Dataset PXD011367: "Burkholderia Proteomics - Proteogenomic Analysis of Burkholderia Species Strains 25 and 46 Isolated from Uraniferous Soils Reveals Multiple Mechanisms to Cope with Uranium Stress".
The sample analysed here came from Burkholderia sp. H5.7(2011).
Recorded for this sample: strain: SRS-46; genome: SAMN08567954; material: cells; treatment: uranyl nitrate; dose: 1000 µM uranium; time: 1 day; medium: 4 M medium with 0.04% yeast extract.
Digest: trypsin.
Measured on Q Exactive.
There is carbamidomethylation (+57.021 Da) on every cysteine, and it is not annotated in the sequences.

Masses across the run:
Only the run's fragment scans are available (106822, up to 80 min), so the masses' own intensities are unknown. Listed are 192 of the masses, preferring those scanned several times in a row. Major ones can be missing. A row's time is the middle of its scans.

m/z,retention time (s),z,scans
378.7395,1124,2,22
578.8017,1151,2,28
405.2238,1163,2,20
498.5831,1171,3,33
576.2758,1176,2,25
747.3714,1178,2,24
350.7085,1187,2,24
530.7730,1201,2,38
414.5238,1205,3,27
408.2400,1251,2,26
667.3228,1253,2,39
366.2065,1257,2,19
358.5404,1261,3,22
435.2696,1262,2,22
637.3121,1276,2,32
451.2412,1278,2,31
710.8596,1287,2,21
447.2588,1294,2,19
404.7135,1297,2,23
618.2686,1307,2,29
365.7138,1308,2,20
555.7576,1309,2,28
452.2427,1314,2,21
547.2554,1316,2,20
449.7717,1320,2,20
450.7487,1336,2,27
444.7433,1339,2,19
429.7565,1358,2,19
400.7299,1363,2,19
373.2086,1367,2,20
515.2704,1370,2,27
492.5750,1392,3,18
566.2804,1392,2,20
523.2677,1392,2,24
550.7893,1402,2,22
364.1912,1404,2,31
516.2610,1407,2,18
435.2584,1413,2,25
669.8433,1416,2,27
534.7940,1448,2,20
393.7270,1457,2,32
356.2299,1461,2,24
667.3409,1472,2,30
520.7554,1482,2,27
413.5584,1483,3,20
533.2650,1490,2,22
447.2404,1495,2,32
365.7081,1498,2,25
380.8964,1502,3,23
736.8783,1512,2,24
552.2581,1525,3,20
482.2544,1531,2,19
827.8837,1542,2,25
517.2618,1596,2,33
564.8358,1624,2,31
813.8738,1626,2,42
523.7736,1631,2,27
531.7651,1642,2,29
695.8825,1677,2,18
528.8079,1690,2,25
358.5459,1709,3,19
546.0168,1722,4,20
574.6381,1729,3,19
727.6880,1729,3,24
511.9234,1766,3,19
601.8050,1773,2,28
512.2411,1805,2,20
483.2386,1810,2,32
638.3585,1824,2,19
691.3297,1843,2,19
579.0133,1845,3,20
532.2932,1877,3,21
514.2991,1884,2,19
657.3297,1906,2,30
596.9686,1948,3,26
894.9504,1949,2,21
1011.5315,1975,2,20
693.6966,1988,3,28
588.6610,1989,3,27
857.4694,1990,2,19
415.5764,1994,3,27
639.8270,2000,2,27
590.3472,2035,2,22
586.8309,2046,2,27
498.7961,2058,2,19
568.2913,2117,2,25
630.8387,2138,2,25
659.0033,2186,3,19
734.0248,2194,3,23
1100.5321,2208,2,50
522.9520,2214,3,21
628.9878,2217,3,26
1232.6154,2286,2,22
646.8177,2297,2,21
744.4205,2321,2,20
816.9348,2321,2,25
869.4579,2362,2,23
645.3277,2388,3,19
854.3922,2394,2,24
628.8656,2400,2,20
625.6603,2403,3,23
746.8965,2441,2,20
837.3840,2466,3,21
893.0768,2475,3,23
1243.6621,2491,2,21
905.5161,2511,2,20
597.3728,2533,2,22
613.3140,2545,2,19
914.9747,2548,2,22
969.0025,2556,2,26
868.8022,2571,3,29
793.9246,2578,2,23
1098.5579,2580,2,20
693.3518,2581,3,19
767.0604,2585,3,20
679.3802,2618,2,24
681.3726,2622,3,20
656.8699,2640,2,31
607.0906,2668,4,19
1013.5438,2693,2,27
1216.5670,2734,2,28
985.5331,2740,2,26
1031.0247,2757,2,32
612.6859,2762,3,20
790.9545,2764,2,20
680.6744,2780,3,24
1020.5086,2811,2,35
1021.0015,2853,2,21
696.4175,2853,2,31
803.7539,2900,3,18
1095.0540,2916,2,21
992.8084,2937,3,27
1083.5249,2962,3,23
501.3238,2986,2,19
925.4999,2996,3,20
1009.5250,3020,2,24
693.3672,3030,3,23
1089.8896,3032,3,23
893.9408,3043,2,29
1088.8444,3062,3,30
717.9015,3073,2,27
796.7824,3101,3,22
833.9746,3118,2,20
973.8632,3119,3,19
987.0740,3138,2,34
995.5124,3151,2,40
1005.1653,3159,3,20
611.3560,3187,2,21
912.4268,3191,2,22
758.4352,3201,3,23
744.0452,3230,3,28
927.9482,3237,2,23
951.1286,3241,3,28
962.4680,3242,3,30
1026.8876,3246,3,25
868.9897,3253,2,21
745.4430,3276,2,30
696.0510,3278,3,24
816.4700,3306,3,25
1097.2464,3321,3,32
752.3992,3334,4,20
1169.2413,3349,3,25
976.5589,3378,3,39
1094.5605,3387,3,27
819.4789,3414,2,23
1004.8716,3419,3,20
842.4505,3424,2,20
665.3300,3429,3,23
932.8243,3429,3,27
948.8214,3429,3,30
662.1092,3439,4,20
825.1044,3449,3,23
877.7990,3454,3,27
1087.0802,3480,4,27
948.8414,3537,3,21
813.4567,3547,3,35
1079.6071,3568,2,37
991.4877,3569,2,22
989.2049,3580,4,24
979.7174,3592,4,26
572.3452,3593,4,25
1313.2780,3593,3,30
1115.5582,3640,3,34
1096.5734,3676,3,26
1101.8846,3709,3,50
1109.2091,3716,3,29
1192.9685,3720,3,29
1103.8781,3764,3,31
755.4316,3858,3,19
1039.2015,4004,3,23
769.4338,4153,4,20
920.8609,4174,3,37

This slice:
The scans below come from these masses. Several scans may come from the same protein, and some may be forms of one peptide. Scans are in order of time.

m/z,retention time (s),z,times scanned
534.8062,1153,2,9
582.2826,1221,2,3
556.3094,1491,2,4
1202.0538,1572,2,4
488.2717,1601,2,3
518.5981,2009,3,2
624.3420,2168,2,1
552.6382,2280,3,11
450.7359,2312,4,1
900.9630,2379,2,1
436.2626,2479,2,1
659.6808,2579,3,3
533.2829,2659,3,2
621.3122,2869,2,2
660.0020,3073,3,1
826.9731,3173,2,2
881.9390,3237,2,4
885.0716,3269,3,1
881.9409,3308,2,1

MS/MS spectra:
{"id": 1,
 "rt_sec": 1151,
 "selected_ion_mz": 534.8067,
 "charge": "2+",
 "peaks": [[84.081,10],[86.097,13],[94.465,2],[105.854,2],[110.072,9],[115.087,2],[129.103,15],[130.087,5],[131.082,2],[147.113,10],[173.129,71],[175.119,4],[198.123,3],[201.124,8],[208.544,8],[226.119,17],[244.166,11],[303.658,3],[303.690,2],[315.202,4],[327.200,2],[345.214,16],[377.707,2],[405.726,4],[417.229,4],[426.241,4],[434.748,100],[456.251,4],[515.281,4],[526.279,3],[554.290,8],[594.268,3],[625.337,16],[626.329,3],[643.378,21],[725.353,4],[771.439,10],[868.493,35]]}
Peptide matches:
1. SIPQKAEAPK | high
Source protein: Alcohol dehydrogenase (BGV66_04790, A0ABD6Q8W2, Burkholderia ubonensis)
Fragment annotation: 147.113 -> y1 | 244.166 -> y2 | 315.202 -> y3 | 515.281 -> y5 | 643.378 -> y6 | 771.439 -> y7 | 868.493 -> y8 | 434.748 -> y8(2+) | 201.124 -> b2 | 426.241 -> b4 | 377.707 -> b7(2+) | 129.103 -> y1-H2O | 130.087 -> y1-NH3 | 173.129 -> a2 | 198.123 -> int(PQ-CO) | 226.119 -> int(PQ) | 554.290 -> int(PQKAE) | 84.081 -> immonium K-NH3 | 86.097 -> immonium L/I

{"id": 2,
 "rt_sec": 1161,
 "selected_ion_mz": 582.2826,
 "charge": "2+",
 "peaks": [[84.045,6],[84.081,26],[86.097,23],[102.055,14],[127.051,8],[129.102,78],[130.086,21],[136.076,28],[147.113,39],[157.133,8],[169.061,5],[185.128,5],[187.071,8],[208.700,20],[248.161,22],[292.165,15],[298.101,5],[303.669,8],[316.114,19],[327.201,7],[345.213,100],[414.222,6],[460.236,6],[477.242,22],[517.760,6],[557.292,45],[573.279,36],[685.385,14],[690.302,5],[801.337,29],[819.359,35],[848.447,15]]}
Peptide matches:
1. EGEYKPDPTK | high
Source protein: Alcohol dehydrogenase (BGV66_04790, A0ABD6Q8W2, Burkholderia ubonensis)
Fragment annotation: 147.113 -> y1 | 248.161 -> y2 | 345.213 -> y3 | 460.236 -> y4 | 557.292 -> y5 | 685.385 -> y6 | 848.447 -> y7 | 517.760 -> y9(2+) | 187.071 -> b2 | 316.114 -> b3 | 819.359 -> b7 | 129.102 -> y1-H2O | 130.086 -> y1-NH3 | 327.201 -> y3-H2O | 169.061 -> b2-H2O | 298.101 -> b3-H2O | 801.337 -> b7-H2O | 102.055 -> a1 | 573.279 -> p-H2O(2+) | 292.165 -> int(YK) | 84.045 -> immonium E-H2O | 84.081 -> immonium K-NH3 | 136.076 -> immonium Y

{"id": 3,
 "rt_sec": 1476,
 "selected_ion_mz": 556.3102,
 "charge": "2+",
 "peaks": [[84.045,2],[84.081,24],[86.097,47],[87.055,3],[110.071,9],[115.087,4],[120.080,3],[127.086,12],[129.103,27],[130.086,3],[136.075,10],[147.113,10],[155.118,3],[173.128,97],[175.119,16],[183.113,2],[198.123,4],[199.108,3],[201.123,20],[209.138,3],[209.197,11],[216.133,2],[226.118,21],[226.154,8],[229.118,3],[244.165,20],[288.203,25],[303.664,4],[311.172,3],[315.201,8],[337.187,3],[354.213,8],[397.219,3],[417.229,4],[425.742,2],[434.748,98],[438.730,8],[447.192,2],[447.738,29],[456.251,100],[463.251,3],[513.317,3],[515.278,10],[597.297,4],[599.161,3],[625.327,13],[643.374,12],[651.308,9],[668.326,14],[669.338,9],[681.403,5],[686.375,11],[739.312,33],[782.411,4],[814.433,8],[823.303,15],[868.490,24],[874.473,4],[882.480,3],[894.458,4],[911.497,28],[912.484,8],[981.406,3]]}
Relative to scan 1, the neutral mass is about 43.01 Da heavier. Shared peaks include scan 1's b2, y1, y2, y3 and y5. Shifted by that mass, divided by the ion's charge: scan 1's y6 to 686.375, y7 to 814.433, y8 to 911.497, y8(2+) to 456.251.
Peptide matches:
1. SIPQK(+43.01)AEAPK | fairly high
Source protein: Alcohol dehydrogenase (BGV66_04790, A0ABD6Q8W2, Burkholderia ubonensis)
Fragment annotation: 147.113 -> y1 | 244.165 -> y2 | 315.201 -> y3 | 515.278 -> y5 | 686.375 -> y6 | 814.433 -> y7 | 911.497 -> y8 | 456.251 -> y8(2+) | 201.123 -> b2 | 129.103 -> y1-H2O | 130.086 -> y1-NH3 | 226.154 -> y2-H2O | 894.458 -> y8-NH3 | 447.738 -> y8-NH3(2+) | 183.113 -> b2-H2O | 173.128 -> a2 | 198.123 -> int(PQ-CO) | 226.118 -> int(PQ) | 397.219 -> int(PQK(+43.01)) | 597.297 -> int(PQK(+43.01)AE) | 84.045 -> immonium E-H2O | 84.081 -> immonium K-NH3 | 86.097 -> immonium L/I

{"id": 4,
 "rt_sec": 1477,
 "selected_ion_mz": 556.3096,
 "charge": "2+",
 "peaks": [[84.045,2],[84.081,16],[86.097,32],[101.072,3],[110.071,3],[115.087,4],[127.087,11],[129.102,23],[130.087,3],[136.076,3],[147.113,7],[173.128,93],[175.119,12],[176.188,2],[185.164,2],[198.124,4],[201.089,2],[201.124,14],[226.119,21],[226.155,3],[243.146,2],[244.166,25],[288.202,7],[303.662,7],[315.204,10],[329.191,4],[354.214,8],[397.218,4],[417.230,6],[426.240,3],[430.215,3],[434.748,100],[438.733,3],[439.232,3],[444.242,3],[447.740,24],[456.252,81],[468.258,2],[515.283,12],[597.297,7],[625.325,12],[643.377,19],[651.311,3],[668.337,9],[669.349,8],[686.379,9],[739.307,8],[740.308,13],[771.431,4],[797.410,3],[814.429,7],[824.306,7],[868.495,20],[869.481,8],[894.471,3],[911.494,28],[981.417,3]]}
Same precursor as scan 3 and at about the same time. The peaks in common include scan 3's y1, y2, y3, y5, y6, y7, y8 and y8(2+).
Peptide matches:
1. SIPQK(+43.01)AEAPK | medium
Source protein: Alcohol dehydrogenase (BGV66_04790, A0ABD6Q8W2, Burkholderia ubonensis), if the peptide is right
Fragment annotation: 147.113 -> y1 | 244.166 -> y2 | 315.204 -> y3 | 444.242 -> y4 | 515.283 -> y5 | 686.379 -> y6 | 814.429 -> y7 | 911.494 -> y8 | 456.252 -> y8(2+) | 201.124 -> b2 | 426.240 -> b4 | 797.410 -> b7 | 129.102 -> y1-H2O | 130.087 -> y1-NH3 | 226.155 -> y2-H2O | 669.349 -> y6-NH3 | 894.471 -> y8-NH3 | 447.740 -> y8-NH3(2+) | 173.128 -> a2 | 198.124 -> int(PQ-CO) | 201.089 -> int(AE) | 226.119 -> int(PQ) | 243.146 -> int(K(+43.01)A) | 397.218 -> int(PQK(+43.01)) | 468.258 -> int(PQK(+43.01)A) | 597.297 -> int(PQK(+43.01)AE) | 668.337 -> int(PQK(+43.01)AEA) | 84.045 -> immonium E-H2O | 84.081 -> immonium K-NH3 | 86.097 -> immonium L/I | 101.072 -> immonium Q

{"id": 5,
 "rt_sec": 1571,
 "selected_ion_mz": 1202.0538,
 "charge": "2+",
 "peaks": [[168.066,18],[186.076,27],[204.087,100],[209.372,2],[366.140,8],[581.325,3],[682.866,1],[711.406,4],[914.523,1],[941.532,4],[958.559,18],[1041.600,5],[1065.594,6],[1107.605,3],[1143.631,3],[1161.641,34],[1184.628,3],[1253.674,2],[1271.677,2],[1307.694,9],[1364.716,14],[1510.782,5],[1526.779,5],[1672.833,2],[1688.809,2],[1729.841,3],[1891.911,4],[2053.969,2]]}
Peptide matches: unknown

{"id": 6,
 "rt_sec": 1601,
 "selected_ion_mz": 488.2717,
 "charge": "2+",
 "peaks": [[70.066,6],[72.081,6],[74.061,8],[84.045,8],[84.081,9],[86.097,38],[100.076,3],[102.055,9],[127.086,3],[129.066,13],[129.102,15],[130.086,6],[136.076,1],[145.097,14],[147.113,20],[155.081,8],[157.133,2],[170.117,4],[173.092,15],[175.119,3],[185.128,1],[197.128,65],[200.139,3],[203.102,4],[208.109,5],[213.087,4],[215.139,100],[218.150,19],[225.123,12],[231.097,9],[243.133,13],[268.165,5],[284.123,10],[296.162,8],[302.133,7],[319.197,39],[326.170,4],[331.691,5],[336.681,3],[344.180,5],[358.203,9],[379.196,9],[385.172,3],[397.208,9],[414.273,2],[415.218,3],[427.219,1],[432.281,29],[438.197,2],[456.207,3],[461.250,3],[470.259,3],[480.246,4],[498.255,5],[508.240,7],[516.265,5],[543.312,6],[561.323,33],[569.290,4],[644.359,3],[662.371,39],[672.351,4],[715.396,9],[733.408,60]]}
Peptide matches:
1. EIATEITAK | high
Source protein: Surface antigen domain-containing protein (DPR02_13870, A0AAQ0FDH7, Burkholderia cepacia)
Fragment annotation: 147.113 -> y1 | 218.150 -> y2 | 319.197 -> y3 | 432.281 -> y4 | 561.323 -> y5 | 662.371 -> y6 | 331.691 -> y6(2+) | 733.408 -> y7 | 243.133 -> b2 | 415.218 -> b4 | 129.102 -> y1-H2O | 130.086 -> y1-NH3 | 200.139 -> y2-H2O | 414.273 -> y4-H2O | 543.312 -> y5-H2O | 644.359 -> y6-H2O | 715.396 -> y7-H2O | 358.203 -> y7-H2O(2+) | 225.123 -> b2-H2O | 296.162 -> b3-H2O | 397.208 -> b4-H2O | 102.055 -> a1 | 215.139 -> a2 | 145.097 -> int(AT-CO) | 155.081 -> int(AT-H2O) | 157.133 -> int(IA-CO) | 173.092 -> int(AT) | 185.128 -> int(IA) | 203.102 -> int(TE-CO) | 213.087 -> int(TE-H2O) | 231.097 -> int(TE) | 284.123 -> int(ATE-H2O) | 302.133 -> int(ATE) | 326.170 -> int(TEI-H2O) | 344.180 -> int(TEI) | 74.061 -> immonium T | 84.045 -> immonium E-H2O | 84.081 -> immonium K-NH3 | 86.097 -> immonium L/I

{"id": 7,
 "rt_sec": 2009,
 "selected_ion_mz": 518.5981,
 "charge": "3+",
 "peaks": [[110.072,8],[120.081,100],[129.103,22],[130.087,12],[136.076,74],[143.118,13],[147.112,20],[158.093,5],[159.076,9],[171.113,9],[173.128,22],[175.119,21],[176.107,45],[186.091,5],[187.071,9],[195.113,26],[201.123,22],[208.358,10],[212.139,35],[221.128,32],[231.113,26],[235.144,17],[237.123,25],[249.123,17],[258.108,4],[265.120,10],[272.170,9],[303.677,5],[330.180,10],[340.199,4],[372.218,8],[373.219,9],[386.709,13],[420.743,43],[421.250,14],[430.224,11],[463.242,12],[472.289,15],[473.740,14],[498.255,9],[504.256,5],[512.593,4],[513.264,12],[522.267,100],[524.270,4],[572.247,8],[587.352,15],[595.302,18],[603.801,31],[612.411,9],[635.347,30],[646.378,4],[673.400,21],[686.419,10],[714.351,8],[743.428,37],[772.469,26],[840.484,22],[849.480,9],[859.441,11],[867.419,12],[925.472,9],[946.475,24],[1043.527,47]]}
Peptide matches:
1. FTVYPSSHYVTPR | high
Source protein: UvrABC system protein B (uvrB, A0AAW3NK91, Burkholderia ubonensis)
Fragment annotation: 175.119 -> y1 | 272.170 -> y2 | 373.219 -> y3 | 472.289 -> y4 | 635.347 -> y5 | 386.709 -> y6(2+) | 859.441 -> y7 | 430.224 -> y7(2+) | 946.475 -> y8 | 473.740 -> y8(2+) | 1043.527 -> y9 | 522.267 -> y9(2+) | 603.801 -> y10(2+) | 249.123 -> b2 | 158.093 -> y1-NH3 | 513.264 -> y9-H2O(2+) | 231.113 -> b2-H2O | 330.180 -> b3-H2O | 221.128 -> a2 | 512.593 -> p-H2O(3+) | 173.128 -> int(TV-CO) | 201.123 -> int(TV) | 572.247 -> int(PSSHY) | 110.072 -> immonium H | 120.081 -> immonium F | 136.076 -> immonium Y

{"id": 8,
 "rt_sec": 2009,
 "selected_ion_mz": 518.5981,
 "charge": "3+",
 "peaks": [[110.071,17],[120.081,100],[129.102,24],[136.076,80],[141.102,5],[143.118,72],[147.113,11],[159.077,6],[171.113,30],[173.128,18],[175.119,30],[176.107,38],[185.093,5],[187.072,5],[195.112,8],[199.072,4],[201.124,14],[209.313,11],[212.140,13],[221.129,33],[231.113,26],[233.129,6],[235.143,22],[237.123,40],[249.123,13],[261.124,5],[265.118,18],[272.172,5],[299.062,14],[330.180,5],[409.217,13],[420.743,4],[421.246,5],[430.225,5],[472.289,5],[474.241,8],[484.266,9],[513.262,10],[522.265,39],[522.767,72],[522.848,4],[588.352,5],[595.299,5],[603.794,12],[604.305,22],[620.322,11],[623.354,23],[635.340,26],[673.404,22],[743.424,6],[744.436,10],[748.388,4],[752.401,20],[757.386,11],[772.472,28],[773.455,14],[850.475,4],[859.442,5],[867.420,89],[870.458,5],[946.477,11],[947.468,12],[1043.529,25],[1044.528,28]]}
Same precursor as scan 7 and at about the same time. Recurring here: scan 7's y2, y4, y7, y7(2+), y8, y9, y9(2+) and y10(2+).
Peptide matches:
1. FTVYPSSHYVTPR | high
Source protein: UvrABC system protein B (uvrB, A0AAW3NK91, Burkholderia ubonensis)
Fragment annotation: 175.119 -> y1 | 272.172 -> y2 | 472.289 -> y4 | 859.442 -> y7 | 430.225 -> y7(2+) | 946.477 -> y8 | 1043.529 -> y9 | 522.265 -> y9(2+) | 603.794 -> y10(2+) | 249.123 -> b2 | 513.262 -> y9-H2O(2+) | 231.113 -> b2-H2O | 330.180 -> b3-H2O | 221.129 -> a2 | 110.071 -> immonium H | 120.081 -> immonium F | 136.076 -> immonium Y | 1044.528 -> y9 M+1

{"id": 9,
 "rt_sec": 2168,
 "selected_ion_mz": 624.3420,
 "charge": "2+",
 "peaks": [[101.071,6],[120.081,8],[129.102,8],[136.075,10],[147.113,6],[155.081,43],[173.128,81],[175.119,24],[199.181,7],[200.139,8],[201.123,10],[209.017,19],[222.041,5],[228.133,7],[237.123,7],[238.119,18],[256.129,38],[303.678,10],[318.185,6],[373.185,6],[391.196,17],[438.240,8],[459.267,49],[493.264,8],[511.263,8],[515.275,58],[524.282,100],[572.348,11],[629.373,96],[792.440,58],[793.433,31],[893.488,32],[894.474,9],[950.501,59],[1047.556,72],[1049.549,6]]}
Peptide matches:
1. SLPGTYGIGQVR | high
Source protein: Amidophosphoribosyltransferase (purF, A0A0J5ZDX7, Burkholderia cepacia)
Fragment annotation: 175.119 -> y1 | 459.267 -> y4 | 572.348 -> y5 | 629.373 -> y6 | 792.440 -> y7 | 893.488 -> y8 | 950.501 -> y9 | 1047.556 -> y10 | 524.282 -> y10(2+) | 201.123 -> b2 | 515.275 -> y10-H2O(2+) | 173.128 -> a2 | 155.081 -> int(PG) | 200.139 -> int(QV-CO) | 228.133 -> int(QV) | 238.119 -> int(PGT-H2O) | 256.129 -> int(PGT) | 391.196 -> int(YGIG) | 101.071 -> immonium Q | 136.075 -> immonium Y

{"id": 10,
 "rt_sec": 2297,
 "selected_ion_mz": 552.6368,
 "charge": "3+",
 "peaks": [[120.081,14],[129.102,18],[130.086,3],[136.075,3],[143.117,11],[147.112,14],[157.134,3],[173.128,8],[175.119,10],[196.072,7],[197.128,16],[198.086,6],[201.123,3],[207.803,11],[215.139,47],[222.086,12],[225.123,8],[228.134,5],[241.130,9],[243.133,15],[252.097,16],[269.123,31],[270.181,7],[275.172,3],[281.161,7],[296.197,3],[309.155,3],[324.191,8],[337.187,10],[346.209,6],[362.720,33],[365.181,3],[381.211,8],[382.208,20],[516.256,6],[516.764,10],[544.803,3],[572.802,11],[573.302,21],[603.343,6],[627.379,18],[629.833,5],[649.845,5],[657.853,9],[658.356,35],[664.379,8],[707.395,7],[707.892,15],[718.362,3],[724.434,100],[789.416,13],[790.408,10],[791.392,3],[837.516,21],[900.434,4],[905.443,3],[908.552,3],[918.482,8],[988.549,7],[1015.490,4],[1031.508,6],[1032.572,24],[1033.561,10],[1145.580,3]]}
Peptide matches: unknown

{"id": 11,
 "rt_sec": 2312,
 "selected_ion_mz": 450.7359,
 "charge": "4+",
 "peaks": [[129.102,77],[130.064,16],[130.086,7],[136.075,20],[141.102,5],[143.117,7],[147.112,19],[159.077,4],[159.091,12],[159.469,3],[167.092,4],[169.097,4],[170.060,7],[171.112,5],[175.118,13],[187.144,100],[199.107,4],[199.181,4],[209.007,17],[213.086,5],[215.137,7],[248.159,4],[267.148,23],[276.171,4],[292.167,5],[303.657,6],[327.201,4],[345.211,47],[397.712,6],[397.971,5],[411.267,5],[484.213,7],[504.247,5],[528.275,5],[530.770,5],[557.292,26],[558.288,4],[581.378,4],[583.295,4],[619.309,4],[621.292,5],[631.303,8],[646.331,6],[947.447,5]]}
Against scan 2, the neutral mass is about 636.36 Da heavier. Recurring here: scan 2's y1, y2, y3 and y5.
Peptide matches:
1. TLFFKEGEYKPDPTK | fairly high
Source protein: Alcohol dehydrogenase (BGV66_04790, A0ABD6Q8W2, Burkholderia ubonensis)
Fragment annotation: 147.112 -> y1 | 248.159 -> y2 | 345.211 -> y3 | 557.292 -> y5 | 646.331 -> y11(2+) | 215.137 -> b2 | 129.102 -> y1-H2O | 130.086 -> y1-NH3 | 327.201 -> y3-H2O | 187.144 -> a2 | 171.112 -> int(PT-CO) | 199.107 -> int(PT) | 213.086 -> int(PD) | 276.171 -> int(FK) | 292.167 -> int(YK) | 504.247 -> int(YKPD) | 136.075 -> immonium Y

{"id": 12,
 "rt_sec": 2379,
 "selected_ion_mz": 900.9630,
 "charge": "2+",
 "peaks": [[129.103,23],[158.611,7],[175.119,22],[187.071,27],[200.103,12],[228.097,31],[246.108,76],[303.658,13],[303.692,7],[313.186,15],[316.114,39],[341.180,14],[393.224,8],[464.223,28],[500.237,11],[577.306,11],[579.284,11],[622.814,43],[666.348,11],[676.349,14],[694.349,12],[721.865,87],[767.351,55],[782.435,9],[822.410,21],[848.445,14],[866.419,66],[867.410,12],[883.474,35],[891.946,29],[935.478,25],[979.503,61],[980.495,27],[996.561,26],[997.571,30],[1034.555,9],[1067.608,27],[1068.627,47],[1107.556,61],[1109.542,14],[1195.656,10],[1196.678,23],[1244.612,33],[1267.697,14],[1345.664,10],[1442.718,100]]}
Peptide matches:
1. SGTLPTHQIVGMGEAFR | high
Source protein: Cysteine desulfurase IscS (iscS_2, A0A108JDF3, Burkholderia cepacia)
Fragment annotation: 175.119 -> y1 | 393.224 -> y3 | 579.284 -> y5 | 767.351 -> y7 | 866.419 -> y8 | 979.503 -> y9 | 1107.556 -> y10 | 1244.612 -> y11 | 622.814 -> y11(2+) | 1345.664 -> y12 | 1442.718 -> y13 | 721.865 -> y13(2+) | 246.108 -> b3 | 694.349 -> b7 | 822.410 -> b8 | 935.478 -> b9 | 1034.555 -> b10 | 848.445 -> y16-H2O(2+) | 228.097 -> b3-H2O | 341.180 -> b4-H2O | 676.349 -> b7-H2O | 891.946 -> p-H2O(2+) | 187.071 -> int(GE) | 464.223 -> int(PTHQ) | 577.306 -> int(PTHQI)

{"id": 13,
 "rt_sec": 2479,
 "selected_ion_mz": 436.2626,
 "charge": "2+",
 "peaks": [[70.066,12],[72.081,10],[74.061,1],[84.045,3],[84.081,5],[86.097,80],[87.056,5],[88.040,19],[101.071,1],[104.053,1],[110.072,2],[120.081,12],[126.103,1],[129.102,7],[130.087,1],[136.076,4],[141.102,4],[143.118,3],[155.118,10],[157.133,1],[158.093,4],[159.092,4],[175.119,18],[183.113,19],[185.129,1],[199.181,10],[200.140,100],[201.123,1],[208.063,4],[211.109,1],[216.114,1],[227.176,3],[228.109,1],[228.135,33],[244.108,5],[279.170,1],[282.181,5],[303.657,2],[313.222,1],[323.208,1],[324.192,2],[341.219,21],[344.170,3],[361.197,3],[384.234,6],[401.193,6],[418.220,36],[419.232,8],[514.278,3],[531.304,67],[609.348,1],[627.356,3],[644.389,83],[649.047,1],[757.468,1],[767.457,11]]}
Peptide matches:
1. NLLIGWR | high
Source protein: Alcohol dehydrogenase (BGV66_04790, A0ABD6Q8W2, Burkholderia ubonensis)
Fragment annotation: 175.119 -> y1 | 361.197 -> y2 | 418.220 -> y3 | 531.304 -> y4 | 644.389 -> y5 | 757.468 -> y6 | 228.135 -> b2 | 341.219 -> b3 | 158.093 -> y1-NH3 | 344.170 -> y2-NH3 | 401.193 -> y3-NH3 | 514.278 -> y4-NH3 | 627.356 -> y5-NH3 | 211.109 -> b2-NH3 | 323.208 -> b3-H2O | 324.192 -> b3-NH3 | 87.056 -> a1 | 200.140 -> a2 | 313.222 -> a3 | 199.181 -> int(LL-CO) | 216.114 -> int(GW-CO) | 227.176 -> int(LL) | 244.108 -> int(GW) | 86.097 -> immonium L/I | 159.092 -> immonium W

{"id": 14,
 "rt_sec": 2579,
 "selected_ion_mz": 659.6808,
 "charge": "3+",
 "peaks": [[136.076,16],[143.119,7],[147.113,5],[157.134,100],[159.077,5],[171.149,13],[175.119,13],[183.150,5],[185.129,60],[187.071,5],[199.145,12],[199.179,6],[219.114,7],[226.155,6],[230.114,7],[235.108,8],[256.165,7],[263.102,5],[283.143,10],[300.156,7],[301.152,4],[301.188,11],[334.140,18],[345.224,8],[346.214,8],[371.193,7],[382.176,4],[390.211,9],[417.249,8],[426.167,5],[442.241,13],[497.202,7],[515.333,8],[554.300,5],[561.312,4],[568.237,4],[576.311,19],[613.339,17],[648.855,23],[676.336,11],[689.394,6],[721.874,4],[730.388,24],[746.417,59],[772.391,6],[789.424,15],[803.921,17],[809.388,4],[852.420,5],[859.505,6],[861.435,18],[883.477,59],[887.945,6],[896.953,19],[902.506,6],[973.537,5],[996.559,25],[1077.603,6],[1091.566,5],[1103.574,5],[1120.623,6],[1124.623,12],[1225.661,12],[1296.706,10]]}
Peptide matches:
1. ALADFYATQLHGISVQSR | high
Source protein: TetR/AcrR family transcriptional regulator (DPR02_00960, A0AAQ0JM82, Burkholderia cepacia)
Fragment annotation: 175.119 -> y1 | 390.211 -> y3 | 576.311 -> y5 | 689.394 -> y6 | 746.417 -> y7 | 883.477 -> y8 | 442.241 -> y8(2+) | 996.559 -> y9 | 1124.623 -> y10 | 1225.661 -> y11 | 613.339 -> y11(2+) | 1296.706 -> y12 | 648.855 -> y12(2+) | 730.388 -> y13(2+) | 803.921 -> y14(2+) | 861.435 -> y15(2+) | 896.953 -> y16(2+) | 185.129 -> b2 | 256.165 -> b3 | 371.193 -> b4 | 554.300 -> y10-NH3(2+) | 721.874 -> y13-NH3(2+) | 887.945 -> y16-H2O(2+) | 157.134 -> a2 | 159.077 -> int(AD-CO) | 187.071 -> int(AD) | 230.114 -> int(TQ) | 235.108 -> int(YA) | 263.102 -> int(DF) | 300.156 -> int(LAD) | 301.152 -> int(ATQ) | 334.140 -> int(ADF) | 382.176 -> int(FYA) | 426.167 -> int(DFY) | 497.202 -> int(ADFY) | 136.076 -> immonium Y

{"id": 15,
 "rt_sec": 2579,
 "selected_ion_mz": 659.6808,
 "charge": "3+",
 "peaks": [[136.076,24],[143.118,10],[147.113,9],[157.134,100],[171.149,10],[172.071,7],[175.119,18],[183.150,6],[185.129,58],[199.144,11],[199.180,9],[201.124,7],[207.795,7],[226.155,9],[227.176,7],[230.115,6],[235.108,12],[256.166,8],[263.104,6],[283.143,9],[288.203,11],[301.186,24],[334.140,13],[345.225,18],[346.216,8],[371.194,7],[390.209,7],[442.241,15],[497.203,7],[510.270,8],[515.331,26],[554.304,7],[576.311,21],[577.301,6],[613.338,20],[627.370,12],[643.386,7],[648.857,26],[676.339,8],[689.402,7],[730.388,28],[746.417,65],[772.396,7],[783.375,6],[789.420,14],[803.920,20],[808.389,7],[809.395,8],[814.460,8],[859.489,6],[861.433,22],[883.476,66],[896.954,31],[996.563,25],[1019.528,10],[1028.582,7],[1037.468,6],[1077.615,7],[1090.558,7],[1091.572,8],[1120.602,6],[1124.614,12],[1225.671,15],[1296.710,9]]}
The same precursor as scan 14 and at about the same time. Recurring here: scan 14's y11, y11(2+), y12, y12(2+), y13(2+), y14(2+), y15(2+) and y16(2+).
Peptide matches:
1. ALADFYATQLHGISVQSR | high
Source protein: TetR/AcrR family transcriptional regulator (DPR02_00960, A0AAQ0JM82, Burkholderia cepacia)
Fragment annotation: 175.119 -> y1 | 390.209 -> y3 | 576.311 -> y5 | 689.402 -> y6 | 746.417 -> y7 | 883.476 -> y8 | 442.241 -> y8(2+) | 996.563 -> y9 | 1124.614 -> y10 | 1225.671 -> y11 | 613.338 -> y11(2+) | 1296.710 -> y12 | 648.857 -> y12(2+) | 730.388 -> y13(2+) | 803.920 -> y14(2+) | 861.433 -> y15(2+) | 896.954 -> y16(2+) | 185.129 -> b2 | 256.166 -> b3 | 371.194 -> b4 | 554.304 -> y10-NH3(2+) | 157.134 -> a2 | 201.124 -> int(IS) | 230.115 -> int(TQ) | 235.108 -> int(YA) | 263.104 -> int(DF) | 334.140 -> int(ADF) | 497.203 -> int(ADFY) | 136.076 -> immonium Y

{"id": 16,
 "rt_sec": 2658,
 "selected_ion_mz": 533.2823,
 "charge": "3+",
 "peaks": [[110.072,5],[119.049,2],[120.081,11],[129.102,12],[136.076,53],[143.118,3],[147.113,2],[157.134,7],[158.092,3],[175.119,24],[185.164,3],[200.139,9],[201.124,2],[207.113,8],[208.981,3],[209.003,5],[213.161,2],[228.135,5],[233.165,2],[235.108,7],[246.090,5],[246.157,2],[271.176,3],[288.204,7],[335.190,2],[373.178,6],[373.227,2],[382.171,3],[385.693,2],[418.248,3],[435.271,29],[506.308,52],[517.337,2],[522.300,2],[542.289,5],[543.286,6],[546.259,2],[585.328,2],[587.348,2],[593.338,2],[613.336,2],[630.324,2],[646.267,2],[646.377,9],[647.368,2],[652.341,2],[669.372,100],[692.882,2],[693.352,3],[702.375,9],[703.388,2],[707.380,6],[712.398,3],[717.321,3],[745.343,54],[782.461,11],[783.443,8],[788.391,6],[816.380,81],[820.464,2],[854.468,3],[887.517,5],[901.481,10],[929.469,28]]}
Peptide matches:
1. VTRADSDAIFAYLR | high
Source protein: Alcohol dehydrogenase (BGV66_04790, A0ABD6Q8W2, Burkholderia ubonensis)
Fragment annotation: 175.119 -> y1 | 288.204 -> y2 | 522.300 -> y4 | 669.372 -> y5 | 335.190 -> y5(2+) | 782.461 -> y6 | 201.124 -> b2 | 543.286 -> b5 | 630.324 -> b6 | 745.343 -> b7 | 373.178 -> b7(2+) | 816.380 -> b8 | 929.469 -> b9 | 158.092 -> y1-NH3 | 271.176 -> y2-NH3 | 652.341 -> y5-NH3 | 788.391 -> a8 | 207.113 -> int(AY-CO) | 235.108 -> int(AY) | 120.081 -> immonium F | 136.076 -> immonium Y

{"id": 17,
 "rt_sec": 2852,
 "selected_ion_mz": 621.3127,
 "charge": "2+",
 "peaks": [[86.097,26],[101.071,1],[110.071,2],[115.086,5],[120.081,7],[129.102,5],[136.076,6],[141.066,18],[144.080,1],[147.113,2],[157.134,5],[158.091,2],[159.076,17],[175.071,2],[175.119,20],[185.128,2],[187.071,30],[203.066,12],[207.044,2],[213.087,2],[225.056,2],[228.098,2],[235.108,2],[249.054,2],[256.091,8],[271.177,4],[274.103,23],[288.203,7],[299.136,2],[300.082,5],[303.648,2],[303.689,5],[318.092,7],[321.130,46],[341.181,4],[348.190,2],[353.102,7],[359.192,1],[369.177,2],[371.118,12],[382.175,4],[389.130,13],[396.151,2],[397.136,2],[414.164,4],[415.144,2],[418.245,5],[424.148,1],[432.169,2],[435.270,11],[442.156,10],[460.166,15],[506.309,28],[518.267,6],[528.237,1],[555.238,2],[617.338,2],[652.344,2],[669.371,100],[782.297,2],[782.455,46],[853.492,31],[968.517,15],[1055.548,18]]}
Compared with scan 16, the neutral mass is about 356.21 Da lighter. Shared peaks include scan 16's y1, y2, y5 and y6. Moved by the same mass: that scan's b5 to 187.071 (b2 here), b6 to 274.103 (b3 here), b7 to 389.130 (b4 here), b8 to 460.166 (b5 here).
Peptide matches:
1. ADSDAIFAYLR | high
Source protein: Alcohol dehydrogenase (BGV66_04790, A0ABD6Q8W2, Burkholderia ubonensis)
Fragment annotation: 175.119 -> y1 | 288.203 -> y2 | 669.371 -> y5 | 782.455 -> y6 | 853.492 -> y7 | 968.517 -> y8 | 1055.548 -> y9 | 187.071 -> b2 | 274.103 -> b3 | 389.130 -> b4 | 460.166 -> b5 | 158.091 -> y1-NH3 | 271.177 -> y2-NH3 | 652.344 -> y5-NH3 | 256.091 -> b3-H2O | 371.118 -> b4-H2O | 442.156 -> b5-H2O | 555.238 -> b6-H2O | 159.076 -> a2 | 432.169 -> a5 | 157.134 -> int(AI-CO) | 175.071 -> int(DS-CO) | 185.128 -> int(AI) | 203.066 -> int(DS) | 235.108 -> int(AY) | 300.082 -> int(DSD-H2O) | 318.092 -> int(DSD) | 348.190 -> int(AYL) | 382.175 -> int(FAY) | 86.097 -> immonium L/I | 120.081 -> immonium F | 136.076 -> immonium Y

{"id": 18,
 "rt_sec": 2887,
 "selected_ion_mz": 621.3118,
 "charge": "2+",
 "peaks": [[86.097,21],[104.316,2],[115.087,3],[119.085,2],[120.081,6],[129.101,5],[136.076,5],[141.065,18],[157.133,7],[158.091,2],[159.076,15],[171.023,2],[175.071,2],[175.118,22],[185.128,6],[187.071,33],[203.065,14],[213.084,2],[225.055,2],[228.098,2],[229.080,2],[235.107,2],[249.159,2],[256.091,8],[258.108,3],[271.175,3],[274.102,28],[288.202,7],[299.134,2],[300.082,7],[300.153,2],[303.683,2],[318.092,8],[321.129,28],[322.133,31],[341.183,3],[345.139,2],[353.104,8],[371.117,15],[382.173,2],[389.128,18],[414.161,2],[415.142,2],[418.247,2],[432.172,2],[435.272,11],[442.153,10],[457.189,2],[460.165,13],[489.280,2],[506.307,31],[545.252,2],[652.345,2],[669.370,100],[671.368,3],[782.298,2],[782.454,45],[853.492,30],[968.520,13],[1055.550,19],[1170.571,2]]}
Same precursor as scan 17. Shared peaks include scan 17's b5, y1, y2, y5, y6, y7, y8 and y9.
Peptide matches:
1. ADSDAIFAYLR | high
Source protein: Alcohol dehydrogenase (BGV66_04790, A0ABD6Q8W2, Burkholderia ubonensis)
Fragment annotation: 175.118 -> y1 | 288.202 -> y2 | 669.370 -> y5 | 782.454 -> y6 | 853.492 -> y7 | 968.520 -> y8 | 1055.550 -> y9 | 1170.571 -> y10 | 187.071 -> b2 | 274.102 -> b3 | 389.128 -> b4 | 460.165 -> b5 | 158.091 -> y1-NH3 | 271.175 -> y2-NH3 | 652.345 -> y5-NH3 | 256.091 -> b3-H2O | 371.117 -> b4-H2O | 442.153 -> b5-H2O | 159.076 -> a2 | 432.172 -> a5 | 157.133 -> int(AI-CO) | 175.071 -> int(DS-CO) | 185.128 -> int(AI) | 203.065 -> int(DS) | 235.107 -> int(AY) | 300.082 -> int(DSD-H2O) | 300.153 -> int(DAI) | 318.092 -> int(DSD) | 382.173 -> int(FAY) | 86.097 -> immonium L/I | 120.081 -> immonium F | 136.076 -> immonium Y

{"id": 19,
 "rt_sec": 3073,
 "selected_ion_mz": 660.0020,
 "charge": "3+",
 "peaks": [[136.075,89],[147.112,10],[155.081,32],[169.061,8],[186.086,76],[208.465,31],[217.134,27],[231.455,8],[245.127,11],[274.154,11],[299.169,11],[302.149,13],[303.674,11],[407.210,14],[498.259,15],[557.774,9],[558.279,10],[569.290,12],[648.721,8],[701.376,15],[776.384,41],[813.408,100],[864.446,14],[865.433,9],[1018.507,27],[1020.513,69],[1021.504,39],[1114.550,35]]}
Peptide matches:
1. SKDGSLLYPGFPFASYTK | fairly high
Source protein: Alcohol dehydrogenase (BGV66_04790, A0ABD6Q8W2, Burkholderia ubonensis)
Fragment annotation: 147.112 -> y1 | 498.259 -> y4 | 569.290 -> y5 | 813.408 -> y7 | 407.210 -> y7(2+) | 1114.550 -> y10 | 557.774 -> y10(2+) | 701.376 -> b7 | 864.446 -> b8 | 1018.507 -> b10 | 155.081 -> int(PG) | 217.134 -> int(FP-CO) | 245.127 -> int(FP) | 302.149 -> int(PGF) | 136.075 -> immonium Y | 558.279 -> y10(2+) M+1

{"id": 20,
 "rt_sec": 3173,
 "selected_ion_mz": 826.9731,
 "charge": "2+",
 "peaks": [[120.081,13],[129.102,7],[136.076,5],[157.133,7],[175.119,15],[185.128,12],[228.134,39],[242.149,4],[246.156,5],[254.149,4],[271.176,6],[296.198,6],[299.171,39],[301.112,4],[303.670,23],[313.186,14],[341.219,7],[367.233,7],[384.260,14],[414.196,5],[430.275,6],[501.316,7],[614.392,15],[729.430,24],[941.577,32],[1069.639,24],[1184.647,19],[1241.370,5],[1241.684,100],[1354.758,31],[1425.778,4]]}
Peptide matches:
1. AGVALGDQIVDLAALAR | high
Source protein: fumarylacetoacetase (WS90_22695, A0A103ZD62, Burkholderia cepacia)
Fragment annotation: 175.119 -> y1 | 246.156 -> y2 | 430.275 -> y4 | 501.316 -> y5 | 614.392 -> y6 | 729.430 -> y7 | 941.577 -> y9 | 1069.639 -> y10 | 1184.647 -> y11 | 1241.684 -> y12 | 1354.758 -> y13 | 1425.778 -> y14 | 228.134 -> b3 | 299.171 -> b4 | 271.176 -> a4 | 157.133 -> int(AL-CO) | 185.128 -> int(AL) | 242.149 -> int(QI) | 301.112 -> int(GDQ) | 341.219 -> int(QIV) | 414.196 -> int(LGDQ)

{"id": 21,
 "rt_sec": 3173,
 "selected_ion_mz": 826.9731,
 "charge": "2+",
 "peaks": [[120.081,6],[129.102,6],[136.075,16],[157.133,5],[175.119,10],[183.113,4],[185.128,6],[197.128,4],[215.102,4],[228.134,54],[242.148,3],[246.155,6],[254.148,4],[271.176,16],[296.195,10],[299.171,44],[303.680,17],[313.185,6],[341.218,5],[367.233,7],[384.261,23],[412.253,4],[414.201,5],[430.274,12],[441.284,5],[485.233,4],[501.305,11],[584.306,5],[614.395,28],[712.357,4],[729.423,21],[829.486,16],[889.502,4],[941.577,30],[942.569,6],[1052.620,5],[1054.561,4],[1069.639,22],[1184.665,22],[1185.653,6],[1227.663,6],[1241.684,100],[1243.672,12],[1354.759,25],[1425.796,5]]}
Same precursor as scan 20 and at about the same time. The peaks in common include scan 20's y6, y7, y9, y10, y11, y12, y13 and y14.
Peptide matches:
1. AGVALGDQIVDLAALAR | high
Source protein: fumarylacetoacetase (WS90_22695, A0A103ZD62, Burkholderia cepacia)
Fragment annotation: 175.119 -> y1 | 246.155 -> y2 | 430.274 -> y4 | 501.305 -> y5 | 614.395 -> y6 | 729.423 -> y7 | 941.577 -> y9 | 1069.639 -> y10 | 1184.665 -> y11 | 1241.684 -> y12 | 1354.759 -> y13 | 1425.796 -> y14 | 228.134 -> b3 | 299.171 -> b4 | 412.253 -> b5 | 584.306 -> b7 | 712.357 -> b8 | 1052.620 -> y10-NH3 | 271.176 -> a4 | 384.261 -> a5 | 157.133 -> int(AL-CO) | 185.128 -> int(AL) | 215.102 -> int(VD) | 242.148 -> int(QI) | 341.218 -> int(QIV)

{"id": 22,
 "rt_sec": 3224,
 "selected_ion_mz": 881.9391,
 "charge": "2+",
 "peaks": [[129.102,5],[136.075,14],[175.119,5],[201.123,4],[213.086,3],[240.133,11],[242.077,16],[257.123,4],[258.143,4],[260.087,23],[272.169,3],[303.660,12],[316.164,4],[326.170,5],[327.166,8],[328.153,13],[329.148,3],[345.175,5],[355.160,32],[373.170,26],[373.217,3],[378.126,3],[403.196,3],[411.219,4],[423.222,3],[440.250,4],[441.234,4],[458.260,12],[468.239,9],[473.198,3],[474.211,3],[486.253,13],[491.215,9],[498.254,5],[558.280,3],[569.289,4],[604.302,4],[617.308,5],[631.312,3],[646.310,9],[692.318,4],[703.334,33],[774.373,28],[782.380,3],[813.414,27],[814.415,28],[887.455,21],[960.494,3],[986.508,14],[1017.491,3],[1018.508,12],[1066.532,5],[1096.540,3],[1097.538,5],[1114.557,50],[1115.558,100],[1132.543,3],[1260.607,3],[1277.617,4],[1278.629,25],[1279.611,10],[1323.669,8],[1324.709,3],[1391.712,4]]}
Relative to scan 19, the neutral mass is about 215.12 Da lighter. The peaks in common include scan 19's y4, y5, y7 and y10. Shifted by that mass: scan 19's b7 to 486.253 (b5 here).
Peptide matches:
1. DGSLLYPGFPFASYTK | high
Source protein: Alcohol dehydrogenase (BGV66_04790, A0ABD6Q8W2, Burkholderia ubonensis)
Fragment annotation: 411.219 -> y3 | 498.254 -> y4 | 569.289 -> y5 | 813.414 -> y7 | 960.494 -> y8 | 1017.491 -> y9 | 1114.557 -> y10 | 1277.617 -> y11 | 260.087 -> b3 | 373.170 -> b4 | 486.253 -> b5 | 129.102 -> y1-H2O | 1096.540 -> y10-H2O | 1097.538 -> y10-NH3 | 1260.607 -> y11-NH3 | 242.077 -> b3-H2O | 355.160 -> b4-H2O | 468.239 -> b5-H2O | 631.312 -> b6-H2O | 345.175 -> a4 | 458.260 -> a5 | 240.133 -> int(GSL-H2O) | 258.143 -> int(GSL) | 316.164 -> int(PFA) | 403.196 -> int(PFAS) | 617.308 -> int(PGFPFA) | 136.075 -> immonium Y | 814.415 -> y7 M+1

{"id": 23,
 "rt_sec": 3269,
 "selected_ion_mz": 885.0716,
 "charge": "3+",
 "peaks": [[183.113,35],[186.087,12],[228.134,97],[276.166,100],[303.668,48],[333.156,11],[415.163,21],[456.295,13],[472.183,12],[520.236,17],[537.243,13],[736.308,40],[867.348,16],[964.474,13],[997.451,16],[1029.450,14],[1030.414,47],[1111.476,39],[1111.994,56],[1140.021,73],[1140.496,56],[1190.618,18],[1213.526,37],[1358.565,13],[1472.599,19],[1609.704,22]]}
Peptide matches:
1. GAVFGPMADVVHNSLQYMTDEDTR | fairly high
Source protein: Alcohol dehydrogenase (BGV66_04790, A0ABD6Q8W2, Burkholderia ubonensis)
Fragment annotation: 276.166 -> y2 | 520.236 -> y4 | 736.308 -> y6 | 867.348 -> y7 | 1030.414 -> y8 | 1358.565 -> y11 | 1609.704 -> y13 | 997.451 -> y17(2+) | 1111.476 -> y19(2+) | 1140.021 -> y20(2+) | 1213.526 -> y21(2+) | 228.134 -> b3 | 415.163 -> int(PMAD)

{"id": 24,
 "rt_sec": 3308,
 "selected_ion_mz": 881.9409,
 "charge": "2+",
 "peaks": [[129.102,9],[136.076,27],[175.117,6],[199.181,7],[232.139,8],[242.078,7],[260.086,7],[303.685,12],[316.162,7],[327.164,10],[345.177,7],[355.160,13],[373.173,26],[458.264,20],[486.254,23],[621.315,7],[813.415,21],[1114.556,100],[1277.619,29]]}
Same precursor as scan 22. Shared peaks include scan 22's b3, b4, b5, y7, y10 and y11.
Peptide matches:
1. DGSLLYPGFPFASYTK | fairly high
Source protein: Alcohol dehydrogenase (BGV66_04790, A0ABD6Q8W2, Burkholderia ubonensis)
Fragment annotation: 813.415 -> y7 | 1114.556 -> y10 | 1277.619 -> y11 | 260.086 -> b3 | 373.173 -> b4 | 486.254 -> b5 | 129.102 -> y1-H2O | 242.078 -> b3-H2O | 355.160 -> b4-H2O | 345.177 -> a4 | 458.264 -> a5 | 136.076 -> immonium Y

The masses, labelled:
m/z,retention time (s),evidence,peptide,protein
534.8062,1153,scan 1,SIPQKAEAPK,Alcohol dehydrogenase (A0ABD6Q8W2)
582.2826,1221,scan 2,EGEYKPDPTK,Alcohol dehydrogenase (A0ABD6Q8W2)
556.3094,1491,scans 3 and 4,SIPQK(+43.01)AEAPK,Alcohol dehydrogenase (A0ABD6Q8W2)
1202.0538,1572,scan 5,no label,-
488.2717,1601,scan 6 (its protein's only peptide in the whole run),EIATEITAK,Surface antigen domain-containing protein (A0AAQ0FDH7) (rests on one peptide)
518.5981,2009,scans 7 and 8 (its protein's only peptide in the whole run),FTVYPSSHYVTPR,uvrB (rests on one peptide)
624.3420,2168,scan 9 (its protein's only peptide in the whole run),SLPGTYGIGQVR,purF (rests on one peptide)
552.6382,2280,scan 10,no label,-
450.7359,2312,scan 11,TLFFKEGEYKPDPTK,Alcohol dehydrogenase (A0ABD6Q8W2)
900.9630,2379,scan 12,SGTLPTHQIVGMGEAFR,Cysteine desulfurase IscS (A0A108JDF3)
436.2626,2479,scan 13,NLLIGWR,Alcohol dehydrogenase (A0ABD6Q8W2)
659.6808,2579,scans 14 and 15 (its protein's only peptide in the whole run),ALADFYATQLHGISVQSR,TetR/AcrR family transcriptional regulator (A0AAQ0JM82) (rests on one peptide)
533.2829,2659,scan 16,VTRADSDAIFAYLR,Alcohol dehydrogenase (A0ABD6Q8W2)
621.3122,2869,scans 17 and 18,ADSDAIFAYLR,Alcohol dehydrogenase (A0ABD6Q8W2)
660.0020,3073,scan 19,SKDGSLLYPGFPFASYTK,Alcohol dehydrogenase (A0ABD6Q8W2)
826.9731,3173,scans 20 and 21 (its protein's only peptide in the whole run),AGVALGDQIVDLAALAR,fumarylacetoacetase (A0A103ZD62) (rests on one peptide)
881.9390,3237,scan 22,DGSLLYPGFPFASYTK,Alcohol dehydrogenase (A0ABD6Q8W2)
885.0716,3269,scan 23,GAVFGPMADVVHNSLQYMTDEDTR,Alcohol dehydrogenase (A0ABD6Q8W2)
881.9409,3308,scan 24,DGSLLYPGFPFASYTK,Alcohol dehydrogenase (A0ABD6Q8W2)

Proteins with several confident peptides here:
- Scans 1, 2, 3, 11, 13, 16, 17, 18, 19, 22, 23 and 24: 9 peptides of Alcohol dehydrogenase (BGV66_04790, A0ABD6Q8W2, Burkholderia ubonensis). These scans cover residues 115-146, 168-189, 268-291 and 299-308 of its 432 residues. Scan 4 may belong here too.